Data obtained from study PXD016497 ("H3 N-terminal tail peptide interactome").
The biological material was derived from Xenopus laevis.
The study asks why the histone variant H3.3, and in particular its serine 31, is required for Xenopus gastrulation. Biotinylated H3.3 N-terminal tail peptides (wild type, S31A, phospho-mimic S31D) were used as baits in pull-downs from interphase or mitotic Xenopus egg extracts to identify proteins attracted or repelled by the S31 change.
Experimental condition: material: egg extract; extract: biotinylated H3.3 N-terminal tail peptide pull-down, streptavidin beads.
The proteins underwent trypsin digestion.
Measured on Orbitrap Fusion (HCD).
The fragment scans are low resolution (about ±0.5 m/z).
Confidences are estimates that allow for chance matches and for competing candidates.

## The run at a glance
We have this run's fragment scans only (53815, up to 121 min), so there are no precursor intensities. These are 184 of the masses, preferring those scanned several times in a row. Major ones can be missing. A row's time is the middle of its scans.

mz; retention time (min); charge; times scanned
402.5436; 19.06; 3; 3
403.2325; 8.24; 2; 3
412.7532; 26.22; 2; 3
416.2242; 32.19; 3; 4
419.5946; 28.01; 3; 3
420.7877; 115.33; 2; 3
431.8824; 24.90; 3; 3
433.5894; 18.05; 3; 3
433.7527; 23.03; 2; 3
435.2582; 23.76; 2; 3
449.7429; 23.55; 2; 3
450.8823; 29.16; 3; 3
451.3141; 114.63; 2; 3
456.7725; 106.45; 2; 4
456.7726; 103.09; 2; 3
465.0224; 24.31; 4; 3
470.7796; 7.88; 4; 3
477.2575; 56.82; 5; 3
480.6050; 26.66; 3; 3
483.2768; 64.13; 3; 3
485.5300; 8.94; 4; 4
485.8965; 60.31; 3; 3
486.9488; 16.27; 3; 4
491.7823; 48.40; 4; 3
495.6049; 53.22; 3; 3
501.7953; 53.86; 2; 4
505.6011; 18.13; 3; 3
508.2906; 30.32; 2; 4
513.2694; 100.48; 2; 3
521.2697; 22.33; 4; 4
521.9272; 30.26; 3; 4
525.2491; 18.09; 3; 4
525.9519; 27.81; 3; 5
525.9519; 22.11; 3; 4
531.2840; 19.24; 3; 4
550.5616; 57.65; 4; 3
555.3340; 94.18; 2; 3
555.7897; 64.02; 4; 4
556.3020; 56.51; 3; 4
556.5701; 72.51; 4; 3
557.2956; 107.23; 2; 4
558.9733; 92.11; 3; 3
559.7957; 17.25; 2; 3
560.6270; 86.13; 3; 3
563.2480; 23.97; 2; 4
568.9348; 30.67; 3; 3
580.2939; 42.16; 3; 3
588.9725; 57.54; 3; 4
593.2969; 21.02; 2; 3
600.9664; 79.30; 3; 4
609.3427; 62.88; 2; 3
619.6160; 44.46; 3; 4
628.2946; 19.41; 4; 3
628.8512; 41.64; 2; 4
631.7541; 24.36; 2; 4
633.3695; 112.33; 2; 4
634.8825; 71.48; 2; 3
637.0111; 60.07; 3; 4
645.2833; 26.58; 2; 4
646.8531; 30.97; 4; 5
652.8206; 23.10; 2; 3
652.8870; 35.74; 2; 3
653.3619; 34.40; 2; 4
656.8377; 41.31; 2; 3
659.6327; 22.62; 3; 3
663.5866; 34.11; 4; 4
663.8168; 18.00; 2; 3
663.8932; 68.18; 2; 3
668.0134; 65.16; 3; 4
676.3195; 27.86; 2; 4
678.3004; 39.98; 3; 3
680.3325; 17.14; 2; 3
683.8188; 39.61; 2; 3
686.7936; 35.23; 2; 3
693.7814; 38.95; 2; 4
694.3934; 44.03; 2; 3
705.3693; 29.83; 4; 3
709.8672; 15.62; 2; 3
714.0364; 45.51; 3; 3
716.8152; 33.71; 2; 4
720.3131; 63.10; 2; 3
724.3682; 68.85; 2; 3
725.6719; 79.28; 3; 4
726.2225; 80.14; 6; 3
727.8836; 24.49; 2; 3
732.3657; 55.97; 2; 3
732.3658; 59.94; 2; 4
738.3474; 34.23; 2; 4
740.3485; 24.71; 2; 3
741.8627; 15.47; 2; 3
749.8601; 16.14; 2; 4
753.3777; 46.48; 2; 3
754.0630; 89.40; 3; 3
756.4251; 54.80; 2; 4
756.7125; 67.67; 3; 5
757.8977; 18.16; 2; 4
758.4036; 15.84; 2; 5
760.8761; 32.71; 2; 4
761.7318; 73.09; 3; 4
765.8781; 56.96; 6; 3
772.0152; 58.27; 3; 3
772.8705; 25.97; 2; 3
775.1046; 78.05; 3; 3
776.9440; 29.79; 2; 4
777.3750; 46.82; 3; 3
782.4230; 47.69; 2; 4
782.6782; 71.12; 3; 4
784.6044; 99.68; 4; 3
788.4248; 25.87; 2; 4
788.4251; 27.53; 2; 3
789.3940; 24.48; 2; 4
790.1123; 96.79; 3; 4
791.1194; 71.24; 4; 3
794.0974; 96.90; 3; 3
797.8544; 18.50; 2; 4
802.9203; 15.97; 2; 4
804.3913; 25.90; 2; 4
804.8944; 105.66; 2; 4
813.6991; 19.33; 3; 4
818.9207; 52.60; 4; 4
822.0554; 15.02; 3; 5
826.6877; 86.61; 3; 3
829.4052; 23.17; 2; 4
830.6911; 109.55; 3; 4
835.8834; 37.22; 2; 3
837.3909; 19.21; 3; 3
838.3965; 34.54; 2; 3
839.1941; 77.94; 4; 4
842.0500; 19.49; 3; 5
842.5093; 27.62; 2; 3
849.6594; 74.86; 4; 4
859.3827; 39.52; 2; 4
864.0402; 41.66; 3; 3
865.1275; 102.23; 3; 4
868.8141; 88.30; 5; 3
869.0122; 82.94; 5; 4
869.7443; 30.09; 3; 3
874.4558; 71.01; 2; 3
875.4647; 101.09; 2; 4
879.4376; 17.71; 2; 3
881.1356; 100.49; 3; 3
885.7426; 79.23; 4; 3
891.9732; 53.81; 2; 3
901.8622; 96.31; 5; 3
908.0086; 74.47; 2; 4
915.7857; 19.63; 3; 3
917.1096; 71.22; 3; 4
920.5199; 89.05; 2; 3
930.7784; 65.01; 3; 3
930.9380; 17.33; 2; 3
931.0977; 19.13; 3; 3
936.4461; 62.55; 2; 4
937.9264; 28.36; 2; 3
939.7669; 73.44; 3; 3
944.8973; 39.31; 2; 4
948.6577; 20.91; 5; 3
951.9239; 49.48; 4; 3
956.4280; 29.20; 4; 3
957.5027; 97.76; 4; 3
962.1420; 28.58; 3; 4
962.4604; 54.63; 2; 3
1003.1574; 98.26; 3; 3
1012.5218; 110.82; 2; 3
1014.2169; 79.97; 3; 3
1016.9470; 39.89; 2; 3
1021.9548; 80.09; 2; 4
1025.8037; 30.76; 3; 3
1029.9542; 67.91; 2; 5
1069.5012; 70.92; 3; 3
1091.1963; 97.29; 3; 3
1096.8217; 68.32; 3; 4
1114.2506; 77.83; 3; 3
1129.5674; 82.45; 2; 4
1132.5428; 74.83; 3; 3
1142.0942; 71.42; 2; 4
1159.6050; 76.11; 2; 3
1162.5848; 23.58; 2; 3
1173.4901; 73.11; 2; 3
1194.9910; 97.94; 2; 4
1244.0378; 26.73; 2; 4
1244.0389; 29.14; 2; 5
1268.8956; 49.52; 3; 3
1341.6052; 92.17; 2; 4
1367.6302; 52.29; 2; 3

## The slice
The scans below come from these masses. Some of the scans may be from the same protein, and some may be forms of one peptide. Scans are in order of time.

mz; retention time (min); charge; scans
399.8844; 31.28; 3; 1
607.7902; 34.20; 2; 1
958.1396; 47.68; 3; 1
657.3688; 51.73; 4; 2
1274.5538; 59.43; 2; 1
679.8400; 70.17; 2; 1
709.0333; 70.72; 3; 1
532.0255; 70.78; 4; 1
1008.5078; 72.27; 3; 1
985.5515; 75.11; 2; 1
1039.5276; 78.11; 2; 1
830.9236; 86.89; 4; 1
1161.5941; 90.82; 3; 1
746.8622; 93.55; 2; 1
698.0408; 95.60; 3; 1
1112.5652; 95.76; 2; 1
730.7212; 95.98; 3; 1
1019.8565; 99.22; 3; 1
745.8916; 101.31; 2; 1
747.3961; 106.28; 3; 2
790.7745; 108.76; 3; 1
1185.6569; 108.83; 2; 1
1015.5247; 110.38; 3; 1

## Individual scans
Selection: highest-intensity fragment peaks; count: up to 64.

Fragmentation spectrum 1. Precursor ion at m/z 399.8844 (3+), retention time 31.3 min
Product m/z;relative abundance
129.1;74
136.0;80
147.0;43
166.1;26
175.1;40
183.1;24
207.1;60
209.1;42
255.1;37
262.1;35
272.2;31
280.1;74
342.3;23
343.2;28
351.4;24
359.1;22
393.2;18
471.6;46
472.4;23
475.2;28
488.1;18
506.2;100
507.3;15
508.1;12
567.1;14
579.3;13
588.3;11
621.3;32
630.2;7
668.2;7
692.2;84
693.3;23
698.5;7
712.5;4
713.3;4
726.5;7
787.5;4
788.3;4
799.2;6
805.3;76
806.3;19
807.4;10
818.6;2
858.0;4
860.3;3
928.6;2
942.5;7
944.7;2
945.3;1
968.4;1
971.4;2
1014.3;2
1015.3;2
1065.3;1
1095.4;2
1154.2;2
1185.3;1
Peak labels:
| m/z | ion |
|---|---|
| 175.1 | y1 |
| 272.2 | y2 |
| 280.1 | b6-H2O++ |
| 359.1 | y3 |
| 393.2 | b4 |
| 471.6 | y8++ |
| 506.2 | y4 |
| 621.3 | y5 |
| 692.2 | y6 |
| 693.3 | y6 isotope |
| 788.3 | y7-NH3 |
| 805.3 | y7 |
| 806.3 | y7 isotope |
| 942.5 | y8 |
Possible peptides:
1. IAAHLADFSPR (99%)
Source protein: DnaJ homolog subfamily C member 13 isoform X1 (dnajc13.S, A0A8J0VMZ4)

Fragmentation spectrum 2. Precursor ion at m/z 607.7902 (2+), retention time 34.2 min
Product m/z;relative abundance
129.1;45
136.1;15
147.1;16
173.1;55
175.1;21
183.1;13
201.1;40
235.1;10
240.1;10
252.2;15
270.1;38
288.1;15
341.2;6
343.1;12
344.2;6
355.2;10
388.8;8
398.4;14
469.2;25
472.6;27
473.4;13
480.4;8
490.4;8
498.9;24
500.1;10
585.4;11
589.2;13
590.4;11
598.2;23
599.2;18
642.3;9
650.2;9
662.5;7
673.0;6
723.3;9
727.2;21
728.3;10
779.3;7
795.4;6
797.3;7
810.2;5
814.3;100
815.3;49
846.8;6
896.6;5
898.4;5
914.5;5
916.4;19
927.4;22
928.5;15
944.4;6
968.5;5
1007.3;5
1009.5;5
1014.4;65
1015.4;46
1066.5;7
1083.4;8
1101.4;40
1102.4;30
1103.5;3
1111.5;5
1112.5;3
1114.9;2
Peak labels:
| m/z | ion |
|---|---|
| 136.1 | Imm-Y |
| 173.1 | a2 |
| 175.1 | y1 |
| 183.1 | b2-H2O |
| 201.1 | b2 |
| 270.1 | b3-H2O |
| 288.1 | b3 |
| 355.2 | y5-H2O++ |
| 469.2 | y3 |
| 598.2 | y4 |
| 727.2 | y5 |
| 797.3 | y6-NH3 |
| 814.3 | y6 |
| 815.3 | y6 isotope |
| 927.4 | y7 |
| 928.5 | y7 isotope |
| 1014.4 | y8 |
| 1015.4 | y8 isotope |
| 1083.4 | y9-H2O |
| 1101.4 | y9 |
| 1102.4 | y9 isotope |
Possible peptides:
1. LSSLSEEYMR (99%)
Source protein: DNA mismatch repair protein (msh2.L, A0A1L8G6D6)

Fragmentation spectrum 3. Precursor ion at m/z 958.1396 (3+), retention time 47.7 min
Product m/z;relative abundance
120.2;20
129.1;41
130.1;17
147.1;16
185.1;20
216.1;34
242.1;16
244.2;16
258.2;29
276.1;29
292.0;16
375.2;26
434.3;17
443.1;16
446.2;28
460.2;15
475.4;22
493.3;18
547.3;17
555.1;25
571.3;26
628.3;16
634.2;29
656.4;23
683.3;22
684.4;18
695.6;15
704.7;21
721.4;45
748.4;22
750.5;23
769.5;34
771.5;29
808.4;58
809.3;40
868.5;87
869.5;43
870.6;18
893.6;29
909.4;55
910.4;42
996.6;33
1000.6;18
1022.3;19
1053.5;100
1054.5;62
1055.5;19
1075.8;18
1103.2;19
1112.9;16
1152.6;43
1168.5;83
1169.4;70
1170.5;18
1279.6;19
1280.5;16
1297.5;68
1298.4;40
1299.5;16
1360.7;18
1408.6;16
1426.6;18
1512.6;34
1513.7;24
Peak labels:
| m/z | ion |
|---|---|
| 129.1 | y1-H2O |
| 147.1 | y1 |
| 185.1 | b2 |
| 258.2 | y2-H2O |
| 276.1 | y2 |
| 628.3 | y11++ or b11-H2O++ |
| 656.4 | y5 |
| 769.5 | y6 |
| 868.5 | y7 |
| 869.5 | y7 isotope |
| 1168.5 | y10 |
| 1169.4 | y10 isotope |
Possible peptides:
1. ALLQDYELGNRCSPGSRGSVLNEHEK (90%)
Source protein: Rho guanine nucleotide exchange factor 28 (arhgef28.S, A0A8J1M408)

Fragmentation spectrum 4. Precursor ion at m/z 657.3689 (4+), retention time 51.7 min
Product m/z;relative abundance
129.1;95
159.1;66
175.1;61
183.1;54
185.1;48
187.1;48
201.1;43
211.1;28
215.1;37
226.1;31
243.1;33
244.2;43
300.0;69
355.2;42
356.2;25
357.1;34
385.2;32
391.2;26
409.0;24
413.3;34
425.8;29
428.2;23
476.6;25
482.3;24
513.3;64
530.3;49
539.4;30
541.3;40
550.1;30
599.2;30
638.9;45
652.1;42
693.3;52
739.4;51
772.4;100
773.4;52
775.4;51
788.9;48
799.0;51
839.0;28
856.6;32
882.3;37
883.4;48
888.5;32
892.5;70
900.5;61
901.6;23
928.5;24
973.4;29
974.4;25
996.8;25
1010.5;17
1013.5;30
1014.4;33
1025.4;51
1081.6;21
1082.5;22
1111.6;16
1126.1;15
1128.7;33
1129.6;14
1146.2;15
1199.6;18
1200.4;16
Peak labels:
| m/z | ion |
|---|---|
| 175.1 | y1 |
| 201.1 | b2 |
| 772.4 | b14++ |
| 900.5 | b17++ |
| 928.5 | b18++ |
| 1025.4 | y9 |
| 1081.6 | b10-H2O |
| 1082.5 | y10 |
Possible peptides:
1. SLFILGQVIKKLSDGQAGGFINYR isolated at M+2 (15%)
2. SLFIIGQVIKKLSDGQAGGFINYR isolated at M+2 (15%)
These differ only by I and L, which have the same mass.
Source protein: Centromere-associated protein E (cenpe.L, A0A1L8HV01), if the peptide is right

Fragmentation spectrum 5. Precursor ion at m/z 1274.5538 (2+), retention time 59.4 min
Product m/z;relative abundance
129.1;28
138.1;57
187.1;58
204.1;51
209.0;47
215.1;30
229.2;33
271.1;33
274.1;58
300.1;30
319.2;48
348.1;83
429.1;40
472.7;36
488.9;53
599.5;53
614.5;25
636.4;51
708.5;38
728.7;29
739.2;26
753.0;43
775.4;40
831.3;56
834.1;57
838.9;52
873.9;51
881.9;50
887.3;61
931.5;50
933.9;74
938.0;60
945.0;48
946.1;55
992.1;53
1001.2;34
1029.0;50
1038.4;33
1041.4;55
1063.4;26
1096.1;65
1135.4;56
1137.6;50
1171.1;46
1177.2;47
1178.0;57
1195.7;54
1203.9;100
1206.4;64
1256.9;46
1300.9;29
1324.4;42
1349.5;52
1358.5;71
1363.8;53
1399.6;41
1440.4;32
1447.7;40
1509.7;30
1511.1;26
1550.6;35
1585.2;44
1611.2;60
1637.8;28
Peak labels:
| m/z | ion |
|---|---|
| 129.1 | y1-H2O |
| 204.1 | y2 |
| 319.2 | y3 |
| 348.1 | b3 |
| 429.1 | b4-H2O |
| 1063.4 | y10 |
| 1135.4 | b11-H2O |
| 1324.4 | y13 |
| 1509.7 | y15 |
Possible peptides:
1. EMSVLGDSGYNASSSDLQDSSVDGK (90%)
Source protein: Centromere-associated protein E (cenpe.L, A0A1L8HV01)

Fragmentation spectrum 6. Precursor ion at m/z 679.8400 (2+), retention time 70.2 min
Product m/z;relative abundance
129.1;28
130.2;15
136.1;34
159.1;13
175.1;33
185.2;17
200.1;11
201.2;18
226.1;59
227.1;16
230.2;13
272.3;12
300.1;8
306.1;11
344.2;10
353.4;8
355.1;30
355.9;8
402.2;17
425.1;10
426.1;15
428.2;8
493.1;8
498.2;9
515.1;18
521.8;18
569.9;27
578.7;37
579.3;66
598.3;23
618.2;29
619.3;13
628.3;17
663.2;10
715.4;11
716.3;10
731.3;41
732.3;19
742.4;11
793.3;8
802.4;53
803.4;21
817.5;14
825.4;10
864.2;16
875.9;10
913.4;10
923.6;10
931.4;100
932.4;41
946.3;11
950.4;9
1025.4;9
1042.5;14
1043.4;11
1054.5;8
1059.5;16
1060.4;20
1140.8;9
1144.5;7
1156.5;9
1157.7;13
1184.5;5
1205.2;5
Peak labels:
| m/z | ion |
|---|---|
| 175.1 | y1 |
| 300.1 | b3 |
| 428.2 | b4 |
| 578.7 | y10++ |
| 618.2 | y5 |
| 619.3 | y5 isotope |
| 628.3 | b6 |
| 731.3 | y6 |
| 732.3 | y6 isotope |
| 802.4 | y7 |
| 803.4 | y7 isotope |
| 913.4 | y8-H2O |
| 931.4 | y8 |
| 932.4 | y8 isotope |
| 1042.5 | y9-NH3 |
| 1043.4 | y9-NH3 isotope |
| 1059.5 | y9 |
| 1156.5 | y10 |
| 1184.5 | b11 |
Possible peptides:
1. SDPQEAINCLLR (98%)
Source protein: NSF attachment protein beta S homeolog isoform X1 (napb.S, A0A8J0TEW1)

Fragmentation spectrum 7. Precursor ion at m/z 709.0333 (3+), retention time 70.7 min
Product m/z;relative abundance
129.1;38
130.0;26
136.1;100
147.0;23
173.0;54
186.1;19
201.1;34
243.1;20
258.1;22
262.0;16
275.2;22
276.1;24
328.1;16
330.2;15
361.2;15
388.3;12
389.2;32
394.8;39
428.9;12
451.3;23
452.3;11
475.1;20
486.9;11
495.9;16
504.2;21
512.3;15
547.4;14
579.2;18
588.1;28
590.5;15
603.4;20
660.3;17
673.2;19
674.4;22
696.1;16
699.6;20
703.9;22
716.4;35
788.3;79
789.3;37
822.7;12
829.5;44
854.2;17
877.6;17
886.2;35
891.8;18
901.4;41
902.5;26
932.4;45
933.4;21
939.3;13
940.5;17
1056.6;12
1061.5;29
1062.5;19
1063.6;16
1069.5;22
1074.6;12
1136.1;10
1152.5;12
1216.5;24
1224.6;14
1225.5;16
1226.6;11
Peak labels:
| m/z | ion |
|---|---|
| 129.1 | y1-H2O or b2-H2O++ |
| 136.1 | Imm-Y |
| 147.0 | y1 |
| 258.1 | y2-H2O or b2-NH3 |
| 275.2 | b2 |
| 276.1 | y2 |
| 330.2 | b6++ |
| 388.3 | b3 |
| 389.2 | y3 |
| 394.8 | b7++ |
| 451.3 | b8++ |
| 475.1 | b4 |
| 504.2 | y4 |
| 603.4 | y5 |
| 660.3 | y11-H2O++ or b17+++ |
| 716.4 | y6 |
| 788.3 | b7 |
| 789.3 | b7 isotope |
| 901.4 | b8 |
| 902.5 | b8 isotope |
| 932.4 | y8 |
| 933.4 | y8 isotope |
| 1061.5 | y9 |
| 1062.5 | y9 isotope |
| 1224.6 | y10 |
Possible peptides:
1. HHISIAEIYESELVDIEK (99%)
Source protein: NSF attachment protein beta S homeolog isoform X1 (napb.S, A0A8J0TEW1)

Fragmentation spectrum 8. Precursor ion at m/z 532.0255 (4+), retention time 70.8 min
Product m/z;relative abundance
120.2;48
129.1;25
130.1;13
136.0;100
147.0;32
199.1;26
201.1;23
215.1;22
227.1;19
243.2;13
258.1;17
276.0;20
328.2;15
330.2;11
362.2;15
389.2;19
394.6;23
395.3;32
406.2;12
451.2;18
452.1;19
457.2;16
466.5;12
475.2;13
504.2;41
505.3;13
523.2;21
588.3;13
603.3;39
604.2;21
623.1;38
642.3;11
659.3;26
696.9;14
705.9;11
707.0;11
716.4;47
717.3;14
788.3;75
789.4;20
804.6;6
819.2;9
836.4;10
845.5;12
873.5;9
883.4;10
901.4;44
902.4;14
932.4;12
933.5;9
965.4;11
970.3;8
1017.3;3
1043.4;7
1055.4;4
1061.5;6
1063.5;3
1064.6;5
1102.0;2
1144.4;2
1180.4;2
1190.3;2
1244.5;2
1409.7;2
Same neutral mass as scan 7, in a different charge state and at about the same time. Recurring here: that scan's y1, y2, y3, y4, y5, y6, y8 and y9.
Peak labels:
| m/z | ion |
|---|---|
| 129.1 | y1-H2O or b2-H2O++ |
| 136.0 | Imm-Y |
| 147.0 | y1 |
| 258.1 | y2-H2O |
| 276.0 | y2 |
| 330.2 | b6++ |
| 389.2 | y3 |
| 394.6 | b7++ |
| 451.2 | b8++ |
| 457.2 | b4-H2O |
| 475.2 | b4 |
| 504.2 | y4 |
| 505.3 | y4 isotope |
| 588.3 | b5 |
| 603.3 | y5 |
| 659.3 | b6 |
| 716.4 | y6 |
| 717.3 | y6 isotope |
| 788.3 | b7 |
| 789.4 | b7 isotope |
| 845.5 | y7 |
| 873.5 | a8 |
| 883.4 | b8-H2O |
| 901.4 | b8 |
| 902.4 | b8 isotope |
| 932.4 | y8 |
| 933.5 | y8 isotope |
| 1043.4 | y9-H2O |
| 1061.5 | y9 |
| 1064.6 | b9 |
| 1409.7 | b12 |
Possible peptides:
1. HHISIAEIYESELVDIEK (99%)
Source protein: NSF attachment protein beta S homeolog isoform X1 (napb.S, A0A8J0TEW1)

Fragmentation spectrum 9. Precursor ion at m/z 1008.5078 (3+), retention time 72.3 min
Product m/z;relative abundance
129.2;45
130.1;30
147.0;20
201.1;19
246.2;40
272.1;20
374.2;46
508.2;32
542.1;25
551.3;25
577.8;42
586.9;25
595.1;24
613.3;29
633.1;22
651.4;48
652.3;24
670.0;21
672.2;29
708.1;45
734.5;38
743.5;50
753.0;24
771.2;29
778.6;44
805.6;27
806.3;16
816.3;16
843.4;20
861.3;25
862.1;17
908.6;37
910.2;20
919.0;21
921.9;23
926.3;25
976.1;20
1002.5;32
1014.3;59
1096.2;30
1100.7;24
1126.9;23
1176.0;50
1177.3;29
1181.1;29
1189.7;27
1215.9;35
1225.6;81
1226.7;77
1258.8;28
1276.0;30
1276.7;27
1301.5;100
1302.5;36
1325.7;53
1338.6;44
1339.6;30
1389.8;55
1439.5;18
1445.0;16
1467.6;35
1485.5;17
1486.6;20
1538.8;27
Peak labels: none
Possible peptides: no reliable match

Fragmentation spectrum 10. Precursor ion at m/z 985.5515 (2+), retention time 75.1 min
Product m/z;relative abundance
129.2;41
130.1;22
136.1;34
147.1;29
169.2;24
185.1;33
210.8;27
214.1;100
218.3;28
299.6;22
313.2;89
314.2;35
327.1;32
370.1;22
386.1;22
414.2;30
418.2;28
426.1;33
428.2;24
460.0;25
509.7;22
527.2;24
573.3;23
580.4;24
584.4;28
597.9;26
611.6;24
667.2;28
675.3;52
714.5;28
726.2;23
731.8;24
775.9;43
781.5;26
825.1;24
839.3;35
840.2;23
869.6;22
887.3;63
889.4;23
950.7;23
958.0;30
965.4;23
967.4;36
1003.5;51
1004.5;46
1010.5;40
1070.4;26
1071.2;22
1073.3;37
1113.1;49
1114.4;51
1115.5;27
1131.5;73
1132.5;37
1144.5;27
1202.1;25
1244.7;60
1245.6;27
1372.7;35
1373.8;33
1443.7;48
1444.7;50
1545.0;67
Peak labels:
| m/z | ion |
|---|---|
| 129.2 | y1-H2O |
| 147.1 | y1 |
| 214.1 | b2 |
| 218.3 | y2 |
| 313.2 | b3 |
| 418.2 | y4 |
| 426.1 | b4 |
| 527.2 | b5 |
| 580.4 | b6-H2O |
| 675.3 | y6 |
| 726.2 | b7 |
| 839.3 | b8 |
| 840.2 | b8 isotope |
| 967.4 | b9 |
| 1003.5 | y9 |
| 1131.5 | y10 |
| 1132.5 | y10 isotope |
| 1244.7 | y11 |
| 1245.6 | y11 isotope |
| 1372.7 | y12 |
| 1373.8 | y12 isotope |
| 1443.7 | y13 |
| 1444.7 | y13 isotope |
| 1545.0 | y14 |
Possible peptides:
1. VNVLTAQLQSLQEQSIAK (99%)
Source protein: Centromere-associated protein E (cenpe.L, A0A1L8HV01)

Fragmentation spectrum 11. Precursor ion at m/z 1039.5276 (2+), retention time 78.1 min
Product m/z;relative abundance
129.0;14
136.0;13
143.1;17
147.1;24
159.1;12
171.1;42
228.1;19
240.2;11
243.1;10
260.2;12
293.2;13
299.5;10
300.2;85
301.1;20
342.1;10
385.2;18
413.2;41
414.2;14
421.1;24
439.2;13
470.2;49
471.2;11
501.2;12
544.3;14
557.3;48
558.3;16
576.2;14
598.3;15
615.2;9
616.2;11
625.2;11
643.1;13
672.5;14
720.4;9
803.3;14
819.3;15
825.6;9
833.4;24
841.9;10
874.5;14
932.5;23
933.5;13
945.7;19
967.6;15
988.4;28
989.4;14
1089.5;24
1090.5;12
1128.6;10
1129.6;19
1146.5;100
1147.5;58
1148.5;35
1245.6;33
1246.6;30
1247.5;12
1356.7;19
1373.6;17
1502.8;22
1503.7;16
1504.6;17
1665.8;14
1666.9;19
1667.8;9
Peak labels:
| m/z | ion |
|---|---|
| 129.0 | y1-H2O |
| 136.0 | Imm-Y |
| 143.1 | a2 |
| 147.1 | y1 |
| 171.1 | b2 |
| 243.1 | y2-NH3 |
| 260.2 | y2 |
| 300.2 | b3 |
| 385.2 | a4 |
| 413.2 | b4 |
| 414.2 | b4 isotope |
| 470.2 | y4 |
| 471.2 | y4 isotope |
| 557.3 | y5 |
| 576.2 | b5 |
| 672.5 | y6 |
| 803.3 | y7 |
| 833.4 | b7 |
| 874.5 | y8 |
| 932.5 | b8 |
| 933.5 | b8 isotope |
| 988.4 | y9 |
| 1089.5 | y10 |
| 1128.6 | y11-H2O |
| 1146.5 | y11 |
| 1147.5 | y11 isotope |
| 1245.6 | y12 |
| 1246.6 | y12 isotope |
| 1373.6 | y13 |
| 1502.8 | y14 |
| 1503.7 | y14 isotope |
| 1504.6 | b14-NH3 |
| 1665.8 | y15 |
Possible peptides:
1. AVEIYEQVGTNAMDSPLLK (99%)
Source protein: NSF attachment protein beta S homeolog isoform X1 (napb.S, A0A8J0TEW1)

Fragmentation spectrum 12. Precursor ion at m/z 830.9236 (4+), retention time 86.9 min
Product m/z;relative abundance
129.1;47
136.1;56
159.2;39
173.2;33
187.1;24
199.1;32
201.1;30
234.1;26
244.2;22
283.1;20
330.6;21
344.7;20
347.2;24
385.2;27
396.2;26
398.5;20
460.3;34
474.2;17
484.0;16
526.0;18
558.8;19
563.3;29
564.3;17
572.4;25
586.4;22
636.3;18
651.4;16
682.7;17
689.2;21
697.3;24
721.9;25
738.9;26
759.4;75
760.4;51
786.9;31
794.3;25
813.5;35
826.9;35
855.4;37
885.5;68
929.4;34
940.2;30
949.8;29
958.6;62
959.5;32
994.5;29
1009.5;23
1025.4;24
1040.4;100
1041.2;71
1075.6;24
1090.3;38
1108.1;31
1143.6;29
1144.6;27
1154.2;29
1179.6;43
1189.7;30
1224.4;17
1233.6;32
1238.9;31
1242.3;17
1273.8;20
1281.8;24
Peak labels:
| m/z | ion |
|---|---|
| 129.1 | y1-H2O |
| 136.1 | Imm-Y |
| 159.2 | Imm-W |
| 173.2 | a2 |
| 201.1 | b2 |
| 234.1 | y2 |
| 330.6 | b6++ |
| 347.2 | y3 |
| 460.3 | y4 |
| 474.2 | b4-H2O |
| 563.3 | b5 |
| 572.4 | b11++ |
| 759.4 | b7 |
| 958.6 | y17++ |
| 1040.4 | y18++ |
| 1075.6 | y10 |
| 1143.6 | b11 |
| 1154.2 | y20++ |
| 1281.8 | y23++ |
Possible peptides:
1. VTYKAPVPTGEVYFSESFDKGSLDGWILSK (90%)
Source protein: Calnexin (canx.S, Q7ZXJ1)

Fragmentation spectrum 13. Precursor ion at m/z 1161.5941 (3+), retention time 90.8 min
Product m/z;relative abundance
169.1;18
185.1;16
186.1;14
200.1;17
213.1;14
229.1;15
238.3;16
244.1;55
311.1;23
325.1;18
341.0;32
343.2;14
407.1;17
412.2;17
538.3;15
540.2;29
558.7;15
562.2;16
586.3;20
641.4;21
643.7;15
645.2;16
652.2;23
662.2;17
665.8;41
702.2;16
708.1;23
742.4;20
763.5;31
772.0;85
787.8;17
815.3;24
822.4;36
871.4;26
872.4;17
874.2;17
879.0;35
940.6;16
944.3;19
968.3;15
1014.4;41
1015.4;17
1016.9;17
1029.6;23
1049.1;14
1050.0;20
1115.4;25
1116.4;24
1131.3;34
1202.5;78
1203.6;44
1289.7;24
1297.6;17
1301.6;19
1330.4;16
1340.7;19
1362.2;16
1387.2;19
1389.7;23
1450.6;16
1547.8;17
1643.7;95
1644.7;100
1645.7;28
Peak labels:
| m/z | ion |
|---|---|
| 185.1 | a2 |
| 213.1 | b2 |
| 244.1 | y2 |
| 341.0 | b3 |
| 407.1 | y3 |
| 412.2 | b4 |
| 538.3 | y4 |
| 540.2 | b5 |
| 641.4 | b6 |
| 652.2 | y6 |
| 742.4 | b7 |
| 772.0 | b15++ |
| 815.3 | y7 |
| 822.4 | y16++ |
| 871.4 | b8-H2O |
| 872.4 | b8-H2O isotope |
| 879.0 | y17++ |
| 1014.4 | y9 |
| 1015.4 | y9 isotope |
| 1115.4 | y10 |
| 1202.5 | y11 |
| 1203.6 | y11 isotope |
| 1297.6 | y26++ |
| 1301.6 | y12 |
| 1340.7 | b13-NH3 |
| 1362.2 | y27-H2O++ |
| 1643.7 | y16 |
| 1644.7 | y16 isotope |
Possible peptides:
1. VIQAQTTFSANPVNAAILPSASVSTAQYGGMYPK (99%)
Source protein: Sdcbp protein (sdcbp.S, Q7ZYM5)

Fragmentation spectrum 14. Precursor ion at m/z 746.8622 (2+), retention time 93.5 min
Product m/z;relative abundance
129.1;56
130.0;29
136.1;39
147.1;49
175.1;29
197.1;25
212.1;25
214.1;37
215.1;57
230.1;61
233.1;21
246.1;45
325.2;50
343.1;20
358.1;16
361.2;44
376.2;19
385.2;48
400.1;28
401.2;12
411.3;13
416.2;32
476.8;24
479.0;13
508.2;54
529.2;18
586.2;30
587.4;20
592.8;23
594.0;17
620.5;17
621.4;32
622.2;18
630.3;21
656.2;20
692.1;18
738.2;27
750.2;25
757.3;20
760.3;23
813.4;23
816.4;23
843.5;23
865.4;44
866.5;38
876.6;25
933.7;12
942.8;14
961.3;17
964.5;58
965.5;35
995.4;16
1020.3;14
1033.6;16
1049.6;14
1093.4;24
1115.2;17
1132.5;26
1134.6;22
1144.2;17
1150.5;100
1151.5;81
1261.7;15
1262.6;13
Peak labels:
| m/z | ion |
|---|---|
| 129.1 | y1-H2O |
| 147.1 | y1 |
| 197.1 | b2-H2O |
| 215.1 | b2 |
| 246.1 | y2 |
| 325.2 | b3-H2O |
| 343.1 | b3 |
| 361.2 | y3 |
| 400.1 | b4 |
| 508.2 | y4 |
| 529.2 | b5 |
| 621.4 | y5 |
| 750.2 | y6 |
| 865.4 | y7 |
| 964.5 | y8 |
| 965.5 | y8 isotope |
| 1093.4 | y9 |
| 1132.5 | b10 or y10-H2O |
| 1150.5 | y10 |
| 1151.5 | y10 isotope |
Possible peptides:
1. [Acetyl]-ATQGEVDELFDVK (99%)
Source protein: Coatomer subunit epsilon (cope.S, Q6GR46)

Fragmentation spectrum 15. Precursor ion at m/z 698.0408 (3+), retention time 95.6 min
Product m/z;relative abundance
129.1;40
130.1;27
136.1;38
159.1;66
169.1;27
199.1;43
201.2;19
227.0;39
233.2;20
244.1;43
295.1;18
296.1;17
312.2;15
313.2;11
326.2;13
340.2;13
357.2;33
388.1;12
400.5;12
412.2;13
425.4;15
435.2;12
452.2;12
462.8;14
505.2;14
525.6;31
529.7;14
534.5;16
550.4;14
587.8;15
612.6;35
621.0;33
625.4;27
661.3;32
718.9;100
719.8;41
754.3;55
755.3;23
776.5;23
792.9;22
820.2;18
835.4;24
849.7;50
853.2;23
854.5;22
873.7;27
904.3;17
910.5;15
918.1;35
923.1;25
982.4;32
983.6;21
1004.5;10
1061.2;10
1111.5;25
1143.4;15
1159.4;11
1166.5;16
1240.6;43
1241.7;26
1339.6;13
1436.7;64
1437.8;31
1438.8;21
Peak labels:
| m/z | ion |
|---|---|
| 159.1 | Imm-W |
| 244.1 | b2 |
| 357.2 | b3 |
| 425.4 | y3 |
| 452.2 | b4-H2O |
| 621.0 | y10++ |
| 625.4 | y5 |
| 718.9 | y12++ |
| 754.3 | y6 |
| 755.3 | y6 isotope |
| 835.4 | y7-H2O or b8-NH3 |
| 982.4 | y8 |
| 1111.5 | y9 |
| 1240.6 | y10 |
| 1241.7 | y10 isotope |
| 1339.6 | y11 |
| 1436.7 | y12 |
| 1437.8 | y12 isotope |
Possible peptides:
1. WGLLSVPVEEEVESLHLR (98%)
Source protein: DnaJ homolog subfamily C member 13 isoform X1 (dnajc13.S, A0A8J0VMZ4)

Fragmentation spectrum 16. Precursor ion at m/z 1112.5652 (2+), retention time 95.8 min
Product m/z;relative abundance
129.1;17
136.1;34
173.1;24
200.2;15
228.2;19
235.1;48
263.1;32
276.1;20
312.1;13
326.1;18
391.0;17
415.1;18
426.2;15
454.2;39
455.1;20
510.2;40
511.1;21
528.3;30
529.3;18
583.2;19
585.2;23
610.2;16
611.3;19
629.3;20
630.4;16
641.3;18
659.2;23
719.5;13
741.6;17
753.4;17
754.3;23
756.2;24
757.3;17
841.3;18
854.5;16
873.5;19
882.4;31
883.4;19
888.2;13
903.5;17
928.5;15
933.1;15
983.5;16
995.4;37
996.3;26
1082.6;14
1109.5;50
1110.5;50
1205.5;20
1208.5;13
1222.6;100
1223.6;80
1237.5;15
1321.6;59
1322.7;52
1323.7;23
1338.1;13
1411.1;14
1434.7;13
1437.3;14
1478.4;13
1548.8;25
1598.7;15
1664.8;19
Peak labels:
| m/z | ion |
|---|---|
| 136.1 | Imm-Y |
| 235.1 | a2 |
| 263.1 | b2 |
| 276.1 | y2 |
| 510.2 | y4 |
| 659.2 | b6-NH3 |
| 754.3 | y6 |
| 882.4 | y7 |
| 883.4 | y7 isotope |
| 903.5 | b8 |
| 995.4 | y8 |
| 996.3 | y8 isotope |
| 1109.5 | y9 |
| 1205.5 | y10-NH3 |
| 1222.6 | y10 |
| 1223.6 | y10 isotope |
| 1321.6 | y11 |
| 1322.7 | y11 isotope |
| 1434.7 | y12 |
| 1548.8 | y13 |
Possible peptides:
1. VYLNADNLVLNLQEDSFTR (99%)
Source protein: Prohibitin (phb2.S, Q6DEB3)

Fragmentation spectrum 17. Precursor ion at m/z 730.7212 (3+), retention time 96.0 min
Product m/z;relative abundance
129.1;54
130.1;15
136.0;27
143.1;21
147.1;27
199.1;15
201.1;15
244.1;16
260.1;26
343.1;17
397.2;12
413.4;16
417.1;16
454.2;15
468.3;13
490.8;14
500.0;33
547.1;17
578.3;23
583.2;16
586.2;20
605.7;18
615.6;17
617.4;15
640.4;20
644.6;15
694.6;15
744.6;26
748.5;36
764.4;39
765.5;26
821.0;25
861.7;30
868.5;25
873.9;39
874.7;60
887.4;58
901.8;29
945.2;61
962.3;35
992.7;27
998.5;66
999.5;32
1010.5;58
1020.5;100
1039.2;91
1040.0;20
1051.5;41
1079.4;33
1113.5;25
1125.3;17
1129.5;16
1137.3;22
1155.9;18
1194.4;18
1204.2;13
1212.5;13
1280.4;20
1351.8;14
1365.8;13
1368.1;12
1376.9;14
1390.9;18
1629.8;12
Peak labels:
| m/z | ion |
|---|---|
| 129.1 | y1-H2O |
| 136.0 | Imm-Y |
| 143.1 | a2 |
| 147.1 | y1 |
| 260.1 | y2 |
| 417.1 | b4 |
| 490.8 | b8++ or y9-H2O++ |
| 500.0 | y9++ |
| 605.7 | y11++ |
| 748.5 | y13++ |
| 887.4 | y15++ |
| 945.2 | y16++ |
| 962.3 | b8-H2O |
| 998.5 | y9 |
| 999.5 | y9 isotope |
| 1010.5 | y17++ |
| 1039.2 | y18++ |
| 1079.4 | b9 |
Possible peptides:
1. LGMDYDERVLPSIVNEVLK (99%)
Source protein: Prohibitin (phb2.S, Q6DEB3)

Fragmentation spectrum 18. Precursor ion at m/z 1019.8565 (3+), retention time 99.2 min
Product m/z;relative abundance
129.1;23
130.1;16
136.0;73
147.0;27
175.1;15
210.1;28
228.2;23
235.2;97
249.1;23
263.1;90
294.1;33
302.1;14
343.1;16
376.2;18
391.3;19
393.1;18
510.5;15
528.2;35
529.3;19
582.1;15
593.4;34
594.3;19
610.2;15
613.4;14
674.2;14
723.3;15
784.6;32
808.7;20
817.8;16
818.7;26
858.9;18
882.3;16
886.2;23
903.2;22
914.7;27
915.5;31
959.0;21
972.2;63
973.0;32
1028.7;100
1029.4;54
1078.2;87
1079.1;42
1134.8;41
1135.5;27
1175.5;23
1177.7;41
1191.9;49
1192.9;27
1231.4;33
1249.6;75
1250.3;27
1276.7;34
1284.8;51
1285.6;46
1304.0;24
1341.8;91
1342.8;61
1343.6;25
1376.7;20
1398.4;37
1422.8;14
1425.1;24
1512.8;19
Peak labels:
| m/z | ion |
|---|---|
| 129.1 | y1-H2O |
| 136.0 | Imm-Y |
| 147.0 | y1 |
| 235.2 | a2 |
| 263.1 | b2 |
| 294.1 | y2 |
| 376.2 | b3 |
| 393.1 | y3 |
| 593.4 | y5 |
| 858.9 | y15++ |
| 903.2 | b8 |
| 972.2 | y17++ |
| 1028.7 | y18++ |
| 1078.2 | y19++ |
| 1134.8 | y20++ |
| 1175.5 | b21++ |
| 1191.9 | y21++ |
| 1276.7 | b23++ |
| 1284.8 | y23++ |
| 1341.8 | y24++ |
| 1398.4 | y25++ |
Possible peptides:
1. VYLNADNLVLNLQEDSFTRGSDSLVFK (99%)
Source protein: Prohibitin (phb2.S, Q6DEB3)

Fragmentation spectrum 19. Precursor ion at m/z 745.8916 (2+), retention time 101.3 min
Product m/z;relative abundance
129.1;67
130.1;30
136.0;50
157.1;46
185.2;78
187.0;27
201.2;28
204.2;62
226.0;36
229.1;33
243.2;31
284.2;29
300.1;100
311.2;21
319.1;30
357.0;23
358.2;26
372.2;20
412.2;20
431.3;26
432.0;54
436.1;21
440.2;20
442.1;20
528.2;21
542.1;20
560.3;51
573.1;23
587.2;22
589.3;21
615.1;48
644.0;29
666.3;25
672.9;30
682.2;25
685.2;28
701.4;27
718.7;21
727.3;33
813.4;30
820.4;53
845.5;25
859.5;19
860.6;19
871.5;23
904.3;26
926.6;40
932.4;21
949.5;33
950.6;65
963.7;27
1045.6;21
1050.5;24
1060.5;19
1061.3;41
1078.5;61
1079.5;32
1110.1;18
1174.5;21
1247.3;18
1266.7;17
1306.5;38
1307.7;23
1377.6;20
Peak labels:
| m/z | ion |
|---|---|
| 129.1 | y1-H2O |
| 157.1 | a2 |
| 185.2 | b2 |
| 187.0 | y2-NH3 |
| 204.2 | y2 |
| 300.1 | b3 |
| 431.3 | y4 |
| 542.1 | b5 |
| 560.3 | y5 |
| 820.4 | y7 |
| 932.4 | y8-NH3 |
| 949.5 | y8 |
| 1060.5 | b9 |
| 1078.5 | y9 |
| 1079.5 | y9 isotope |
| 1174.5 | b10 |
| 1306.5 | y11 |
| 1307.7 | y11 isotope |
| 1377.6 | y12 |
Possible peptides:
1. IADLEEFIENIGK (99%)
Source protein: Centromere-associated protein E (cenpe.L, A0A1L8HV01)

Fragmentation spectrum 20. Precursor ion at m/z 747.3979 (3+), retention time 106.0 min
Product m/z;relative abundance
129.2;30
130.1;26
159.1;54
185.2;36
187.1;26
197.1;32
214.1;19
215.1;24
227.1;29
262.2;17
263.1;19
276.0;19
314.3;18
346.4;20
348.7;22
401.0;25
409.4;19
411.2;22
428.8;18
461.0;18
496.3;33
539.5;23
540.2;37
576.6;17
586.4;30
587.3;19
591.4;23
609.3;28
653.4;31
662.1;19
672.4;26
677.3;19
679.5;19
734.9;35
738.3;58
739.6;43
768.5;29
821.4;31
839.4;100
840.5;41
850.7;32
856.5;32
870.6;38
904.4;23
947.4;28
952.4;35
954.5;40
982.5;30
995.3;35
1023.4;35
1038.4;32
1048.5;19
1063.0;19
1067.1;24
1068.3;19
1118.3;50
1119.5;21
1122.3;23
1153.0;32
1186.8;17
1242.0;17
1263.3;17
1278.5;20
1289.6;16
Peak labels:
| m/z | ion |
|---|---|
| 262.2 | y2 |
| 496.3 | y4 |
| 609.3 | y5 or b11++ |
| 677.3 | y12++ |
| 738.3 | y6 |
| 839.4 | y7 |
| 840.5 | y7 isotope |
| 952.4 | y8 |
| 1023.4 | y9 |
| 1118.3 | b10 |
| 1119.5 | b10 isotope |
Possible peptides:
1. AKDFSIILDDVAITELSFSR (99%)
Source protein: a variant or close relative of Prohibitin (phb2.S, Q6DEB3)

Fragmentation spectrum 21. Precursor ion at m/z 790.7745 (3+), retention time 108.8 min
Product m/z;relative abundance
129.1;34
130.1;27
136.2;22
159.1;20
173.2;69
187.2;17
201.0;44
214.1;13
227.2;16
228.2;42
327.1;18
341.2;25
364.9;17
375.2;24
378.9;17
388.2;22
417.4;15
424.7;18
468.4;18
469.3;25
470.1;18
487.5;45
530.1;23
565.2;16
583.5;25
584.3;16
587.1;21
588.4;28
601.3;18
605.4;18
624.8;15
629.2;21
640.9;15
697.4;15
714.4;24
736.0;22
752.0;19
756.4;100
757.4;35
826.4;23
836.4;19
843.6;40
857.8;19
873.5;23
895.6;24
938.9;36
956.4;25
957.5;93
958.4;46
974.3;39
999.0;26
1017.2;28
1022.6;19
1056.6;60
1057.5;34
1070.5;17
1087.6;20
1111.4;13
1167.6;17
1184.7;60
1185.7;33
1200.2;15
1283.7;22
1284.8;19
Peak labels:
| m/z | ion |
|---|---|
| 129.1 | y1-H2O |
| 173.2 | a2 |
| 201.0 | b2 |
| 378.9 | y8++ |
| 388.2 | y4 |
| 588.4 | y6 |
| 756.4 | y8 |
| 757.4 | y8 isotope |
| 826.4 | y9-NH3 |
| 843.6 | y9 |
| 956.4 | b9-H2O |
| 957.5 | y10 |
| 958.4 | y10 isotope |
| 974.3 | b9 |
| 1056.6 | y11 |
| 1057.5 | y11 isotope |
| 1070.5 | b10-NH3 |
| 1087.6 | b10 |
| 1167.6 | y12-NH3 |
| 1184.7 | y12 |
| 1185.7 | y12 isotope |
| 1283.7 | y13 |
| 1284.8 | y13 isotope |
Possible peptides:
1. SIDNGIFVQLVQVNSPASLAGLK (99%)
Source protein: Sdcbp protein (sdcbp.S, Q7ZYM5)

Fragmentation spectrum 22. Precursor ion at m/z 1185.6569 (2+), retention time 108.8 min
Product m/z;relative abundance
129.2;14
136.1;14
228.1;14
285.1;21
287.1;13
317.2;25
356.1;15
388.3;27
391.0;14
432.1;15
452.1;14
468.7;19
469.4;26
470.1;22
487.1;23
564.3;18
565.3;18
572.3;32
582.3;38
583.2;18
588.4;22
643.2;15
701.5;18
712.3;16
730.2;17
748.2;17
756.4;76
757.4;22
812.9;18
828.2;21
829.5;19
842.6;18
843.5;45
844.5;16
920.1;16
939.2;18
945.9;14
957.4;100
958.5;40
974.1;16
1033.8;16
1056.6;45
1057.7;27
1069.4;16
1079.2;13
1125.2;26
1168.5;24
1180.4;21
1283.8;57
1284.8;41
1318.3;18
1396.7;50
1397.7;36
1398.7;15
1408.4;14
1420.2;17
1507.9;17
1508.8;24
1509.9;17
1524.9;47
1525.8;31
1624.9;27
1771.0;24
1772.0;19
The same neutral mass as scan 21, in a different charge state and at about the same time. Shared peaks include scan 21's y4, y6, y8, y9, y11 and y13.
Peak labels:
| m/z | ion |
|---|---|
| 317.2 | y3 |
| 388.3 | y4 |
| 487.1 | b5 |
| 572.3 | a6 |
| 582.3 | b6-H2O |
| 588.4 | y6 |
| 730.2 | b7-NH3 |
| 756.4 | y8 |
| 757.4 | y8 isotope |
| 829.5 | b8-NH3 |
| 843.5 | y9 |
| 844.5 | y9 isotope |
| 957.4 | y10 or b9-NH3 |
| 1056.6 | y11 |
| 1057.7 | y11 isotope |
| 1283.8 | y13 |
| 1284.8 | y13 isotope |
| 1396.7 | y14 |
| 1397.7 | y14 isotope |
| 1507.9 | y15-NH3 |
| 1524.9 | y15 |
| 1525.8 | y15 isotope |
| 1771.0 | y17 |
| 1772.0 | y17 isotope |
Possible peptides:
1. SIDNGIFVQLVQVNSPASLAGLK (99%)
Source protein: Sdcbp protein (sdcbp.S, Q7ZYM5)

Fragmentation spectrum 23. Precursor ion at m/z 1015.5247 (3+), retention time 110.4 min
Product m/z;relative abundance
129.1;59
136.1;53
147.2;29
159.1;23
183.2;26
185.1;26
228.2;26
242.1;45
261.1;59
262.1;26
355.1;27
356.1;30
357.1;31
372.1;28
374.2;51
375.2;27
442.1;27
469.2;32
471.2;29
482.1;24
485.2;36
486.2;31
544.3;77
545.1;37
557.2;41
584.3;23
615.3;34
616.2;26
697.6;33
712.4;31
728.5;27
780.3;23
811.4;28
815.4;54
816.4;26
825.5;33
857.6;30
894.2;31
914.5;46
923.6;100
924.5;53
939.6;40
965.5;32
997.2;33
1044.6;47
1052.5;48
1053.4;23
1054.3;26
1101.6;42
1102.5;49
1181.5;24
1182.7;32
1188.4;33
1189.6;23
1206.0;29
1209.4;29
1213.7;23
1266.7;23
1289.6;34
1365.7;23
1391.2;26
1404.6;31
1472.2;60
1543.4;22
Peak labels:
| m/z | ion |
|---|---|
| 147.2 | y1 |
| 261.1 | y2 |
| 356.1 | y3-H2O |
| 374.2 | y3 |
| 469.2 | y4-H2O |
| 485.2 | b5 |
| 544.3 | y5 |
| 545.1 | y5 isotope |
| 584.3 | b6 |
| 615.3 | y6 |
| 728.5 | y7 |
| 815.4 | y8 |
| 816.4 | y8 isotope |
| 825.5 | b9 |
| 923.6 | y19++ |
| 939.6 | b10 |
| 997.2 | y20++ |
| 1044.6 | y10 |
| 1052.5 | b11 |
| 1053.4 | b11 isotope |
| 1101.6 | y11 |
| 1181.5 | b12-H2O |
| 1188.4 | y12 |
| 1189.6 | y12 isotope |
| 1289.6 | y13 |
| 1404.6 | y14 |
Possible peptides:
1. LDNAAVGALNLFPGSAEDTSGTQSLAGLLNK (99%)
Source protein: DNA mismatch repair protein (msh2.L, A0A1L8G6D6)

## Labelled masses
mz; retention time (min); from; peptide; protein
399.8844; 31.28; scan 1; IAAHLADFSPR; dnajc13.S
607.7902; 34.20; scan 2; LSSLSEEYMR; msh2.L
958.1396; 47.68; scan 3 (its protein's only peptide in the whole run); ALLQDYELGNRCSPGSRGSVLNEHEK; arhgef28.S (rests on one peptide)
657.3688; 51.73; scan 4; SLFILGQVIKKLSDGQAGGFINYR isolated at M+2 (only a guess); cenpe.L, if the peptide is right
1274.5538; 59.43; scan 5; EMSVLGDSGYNASSSDLQDSSVDGK; cenpe.L
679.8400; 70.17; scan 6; SDPQEAINCLLR; napb.S
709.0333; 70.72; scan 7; HHISIAEIYESELVDIEK; napb.S
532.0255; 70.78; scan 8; HHISIAEIYESELVDIEK; napb.S
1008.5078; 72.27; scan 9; unknown; -
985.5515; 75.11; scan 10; VNVLTAQLQSLQEQSIAK; cenpe.L
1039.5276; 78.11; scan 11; AVEIYEQVGTNAMDSPLLK; napb.S
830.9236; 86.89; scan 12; VTYKAPVPTGEVYFSESFDKGSLDGWILSK; canx.S
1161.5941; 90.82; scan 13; VIQAQTTFSANPVNAAILPSASVSTAQYGGMYPK; sdcbp.S
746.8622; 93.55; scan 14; [Acetyl]-ATQGEVDELFDVK; cope.S
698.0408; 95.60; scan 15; WGLLSVPVEEEVESLHLR; dnajc13.S
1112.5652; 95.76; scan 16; VYLNADNLVLNLQEDSFTR; phb2.S
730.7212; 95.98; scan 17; LGMDYDERVLPSIVNEVLK; phb2.S
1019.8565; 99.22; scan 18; VYLNADNLVLNLQEDSFTRGSDSLVFK; phb2.S
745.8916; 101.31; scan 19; IADLEEFIENIGK; cenpe.L
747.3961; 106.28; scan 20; AKDFSIILDDVAITELSFSR; a variant or close relative of phb2.S
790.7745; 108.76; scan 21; SIDNGIFVQLVQVNSPASLAGLK; sdcbp.S
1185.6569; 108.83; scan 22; SIDNGIFVQLVQVNSPASLAGLK; sdcbp.S
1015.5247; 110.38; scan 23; LDNAAVGALNLFPGSAEDTSGTQSLAGLLNK; msh2.L

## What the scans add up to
- Scans 1 and 15: 2 peptides of DnaJ homolog subfamily C member 13 isoform X1 (dnajc13.S, A0A8J0VMZ4). These scans cover residues 343-360 and 1220-1230 of its 2244 residues.
- Scans 2 and 23: 2 peptides of DNA mismatch repair protein (msh2.L, A0A1L8G6D6). These scans cover residues 301-331 and 555-564 of its 932 residues.
- Scans 5, 10 and 19: 3 peptides of Centromere-associated protein E (cenpe.L, A0A1L8HV01). These scans cover residues 621-645, 665-677 and 1154-1171 of its 3316 residues. Scan 4 may belong here too.
- Scans 6, 7, 8 and 11: 3 peptides of NSF attachment protein beta S homeolog isoform X1 (napb.S, A0A8J0TEW1). These scans cover residues 153-164, 181-198 and 239-257 of its 353 residues.
- Scans 13, 21 and 22: 2 peptides of Sdcbp protein (sdcbp.S, Q7ZYM5). These scans cover residues 15-48 and 128-150 of its 295 residues.
- Scans 16, 17, 18 and 20: 4 peptides of Prohibitin (phb2.S, Q6DEB3) or of its close relatives.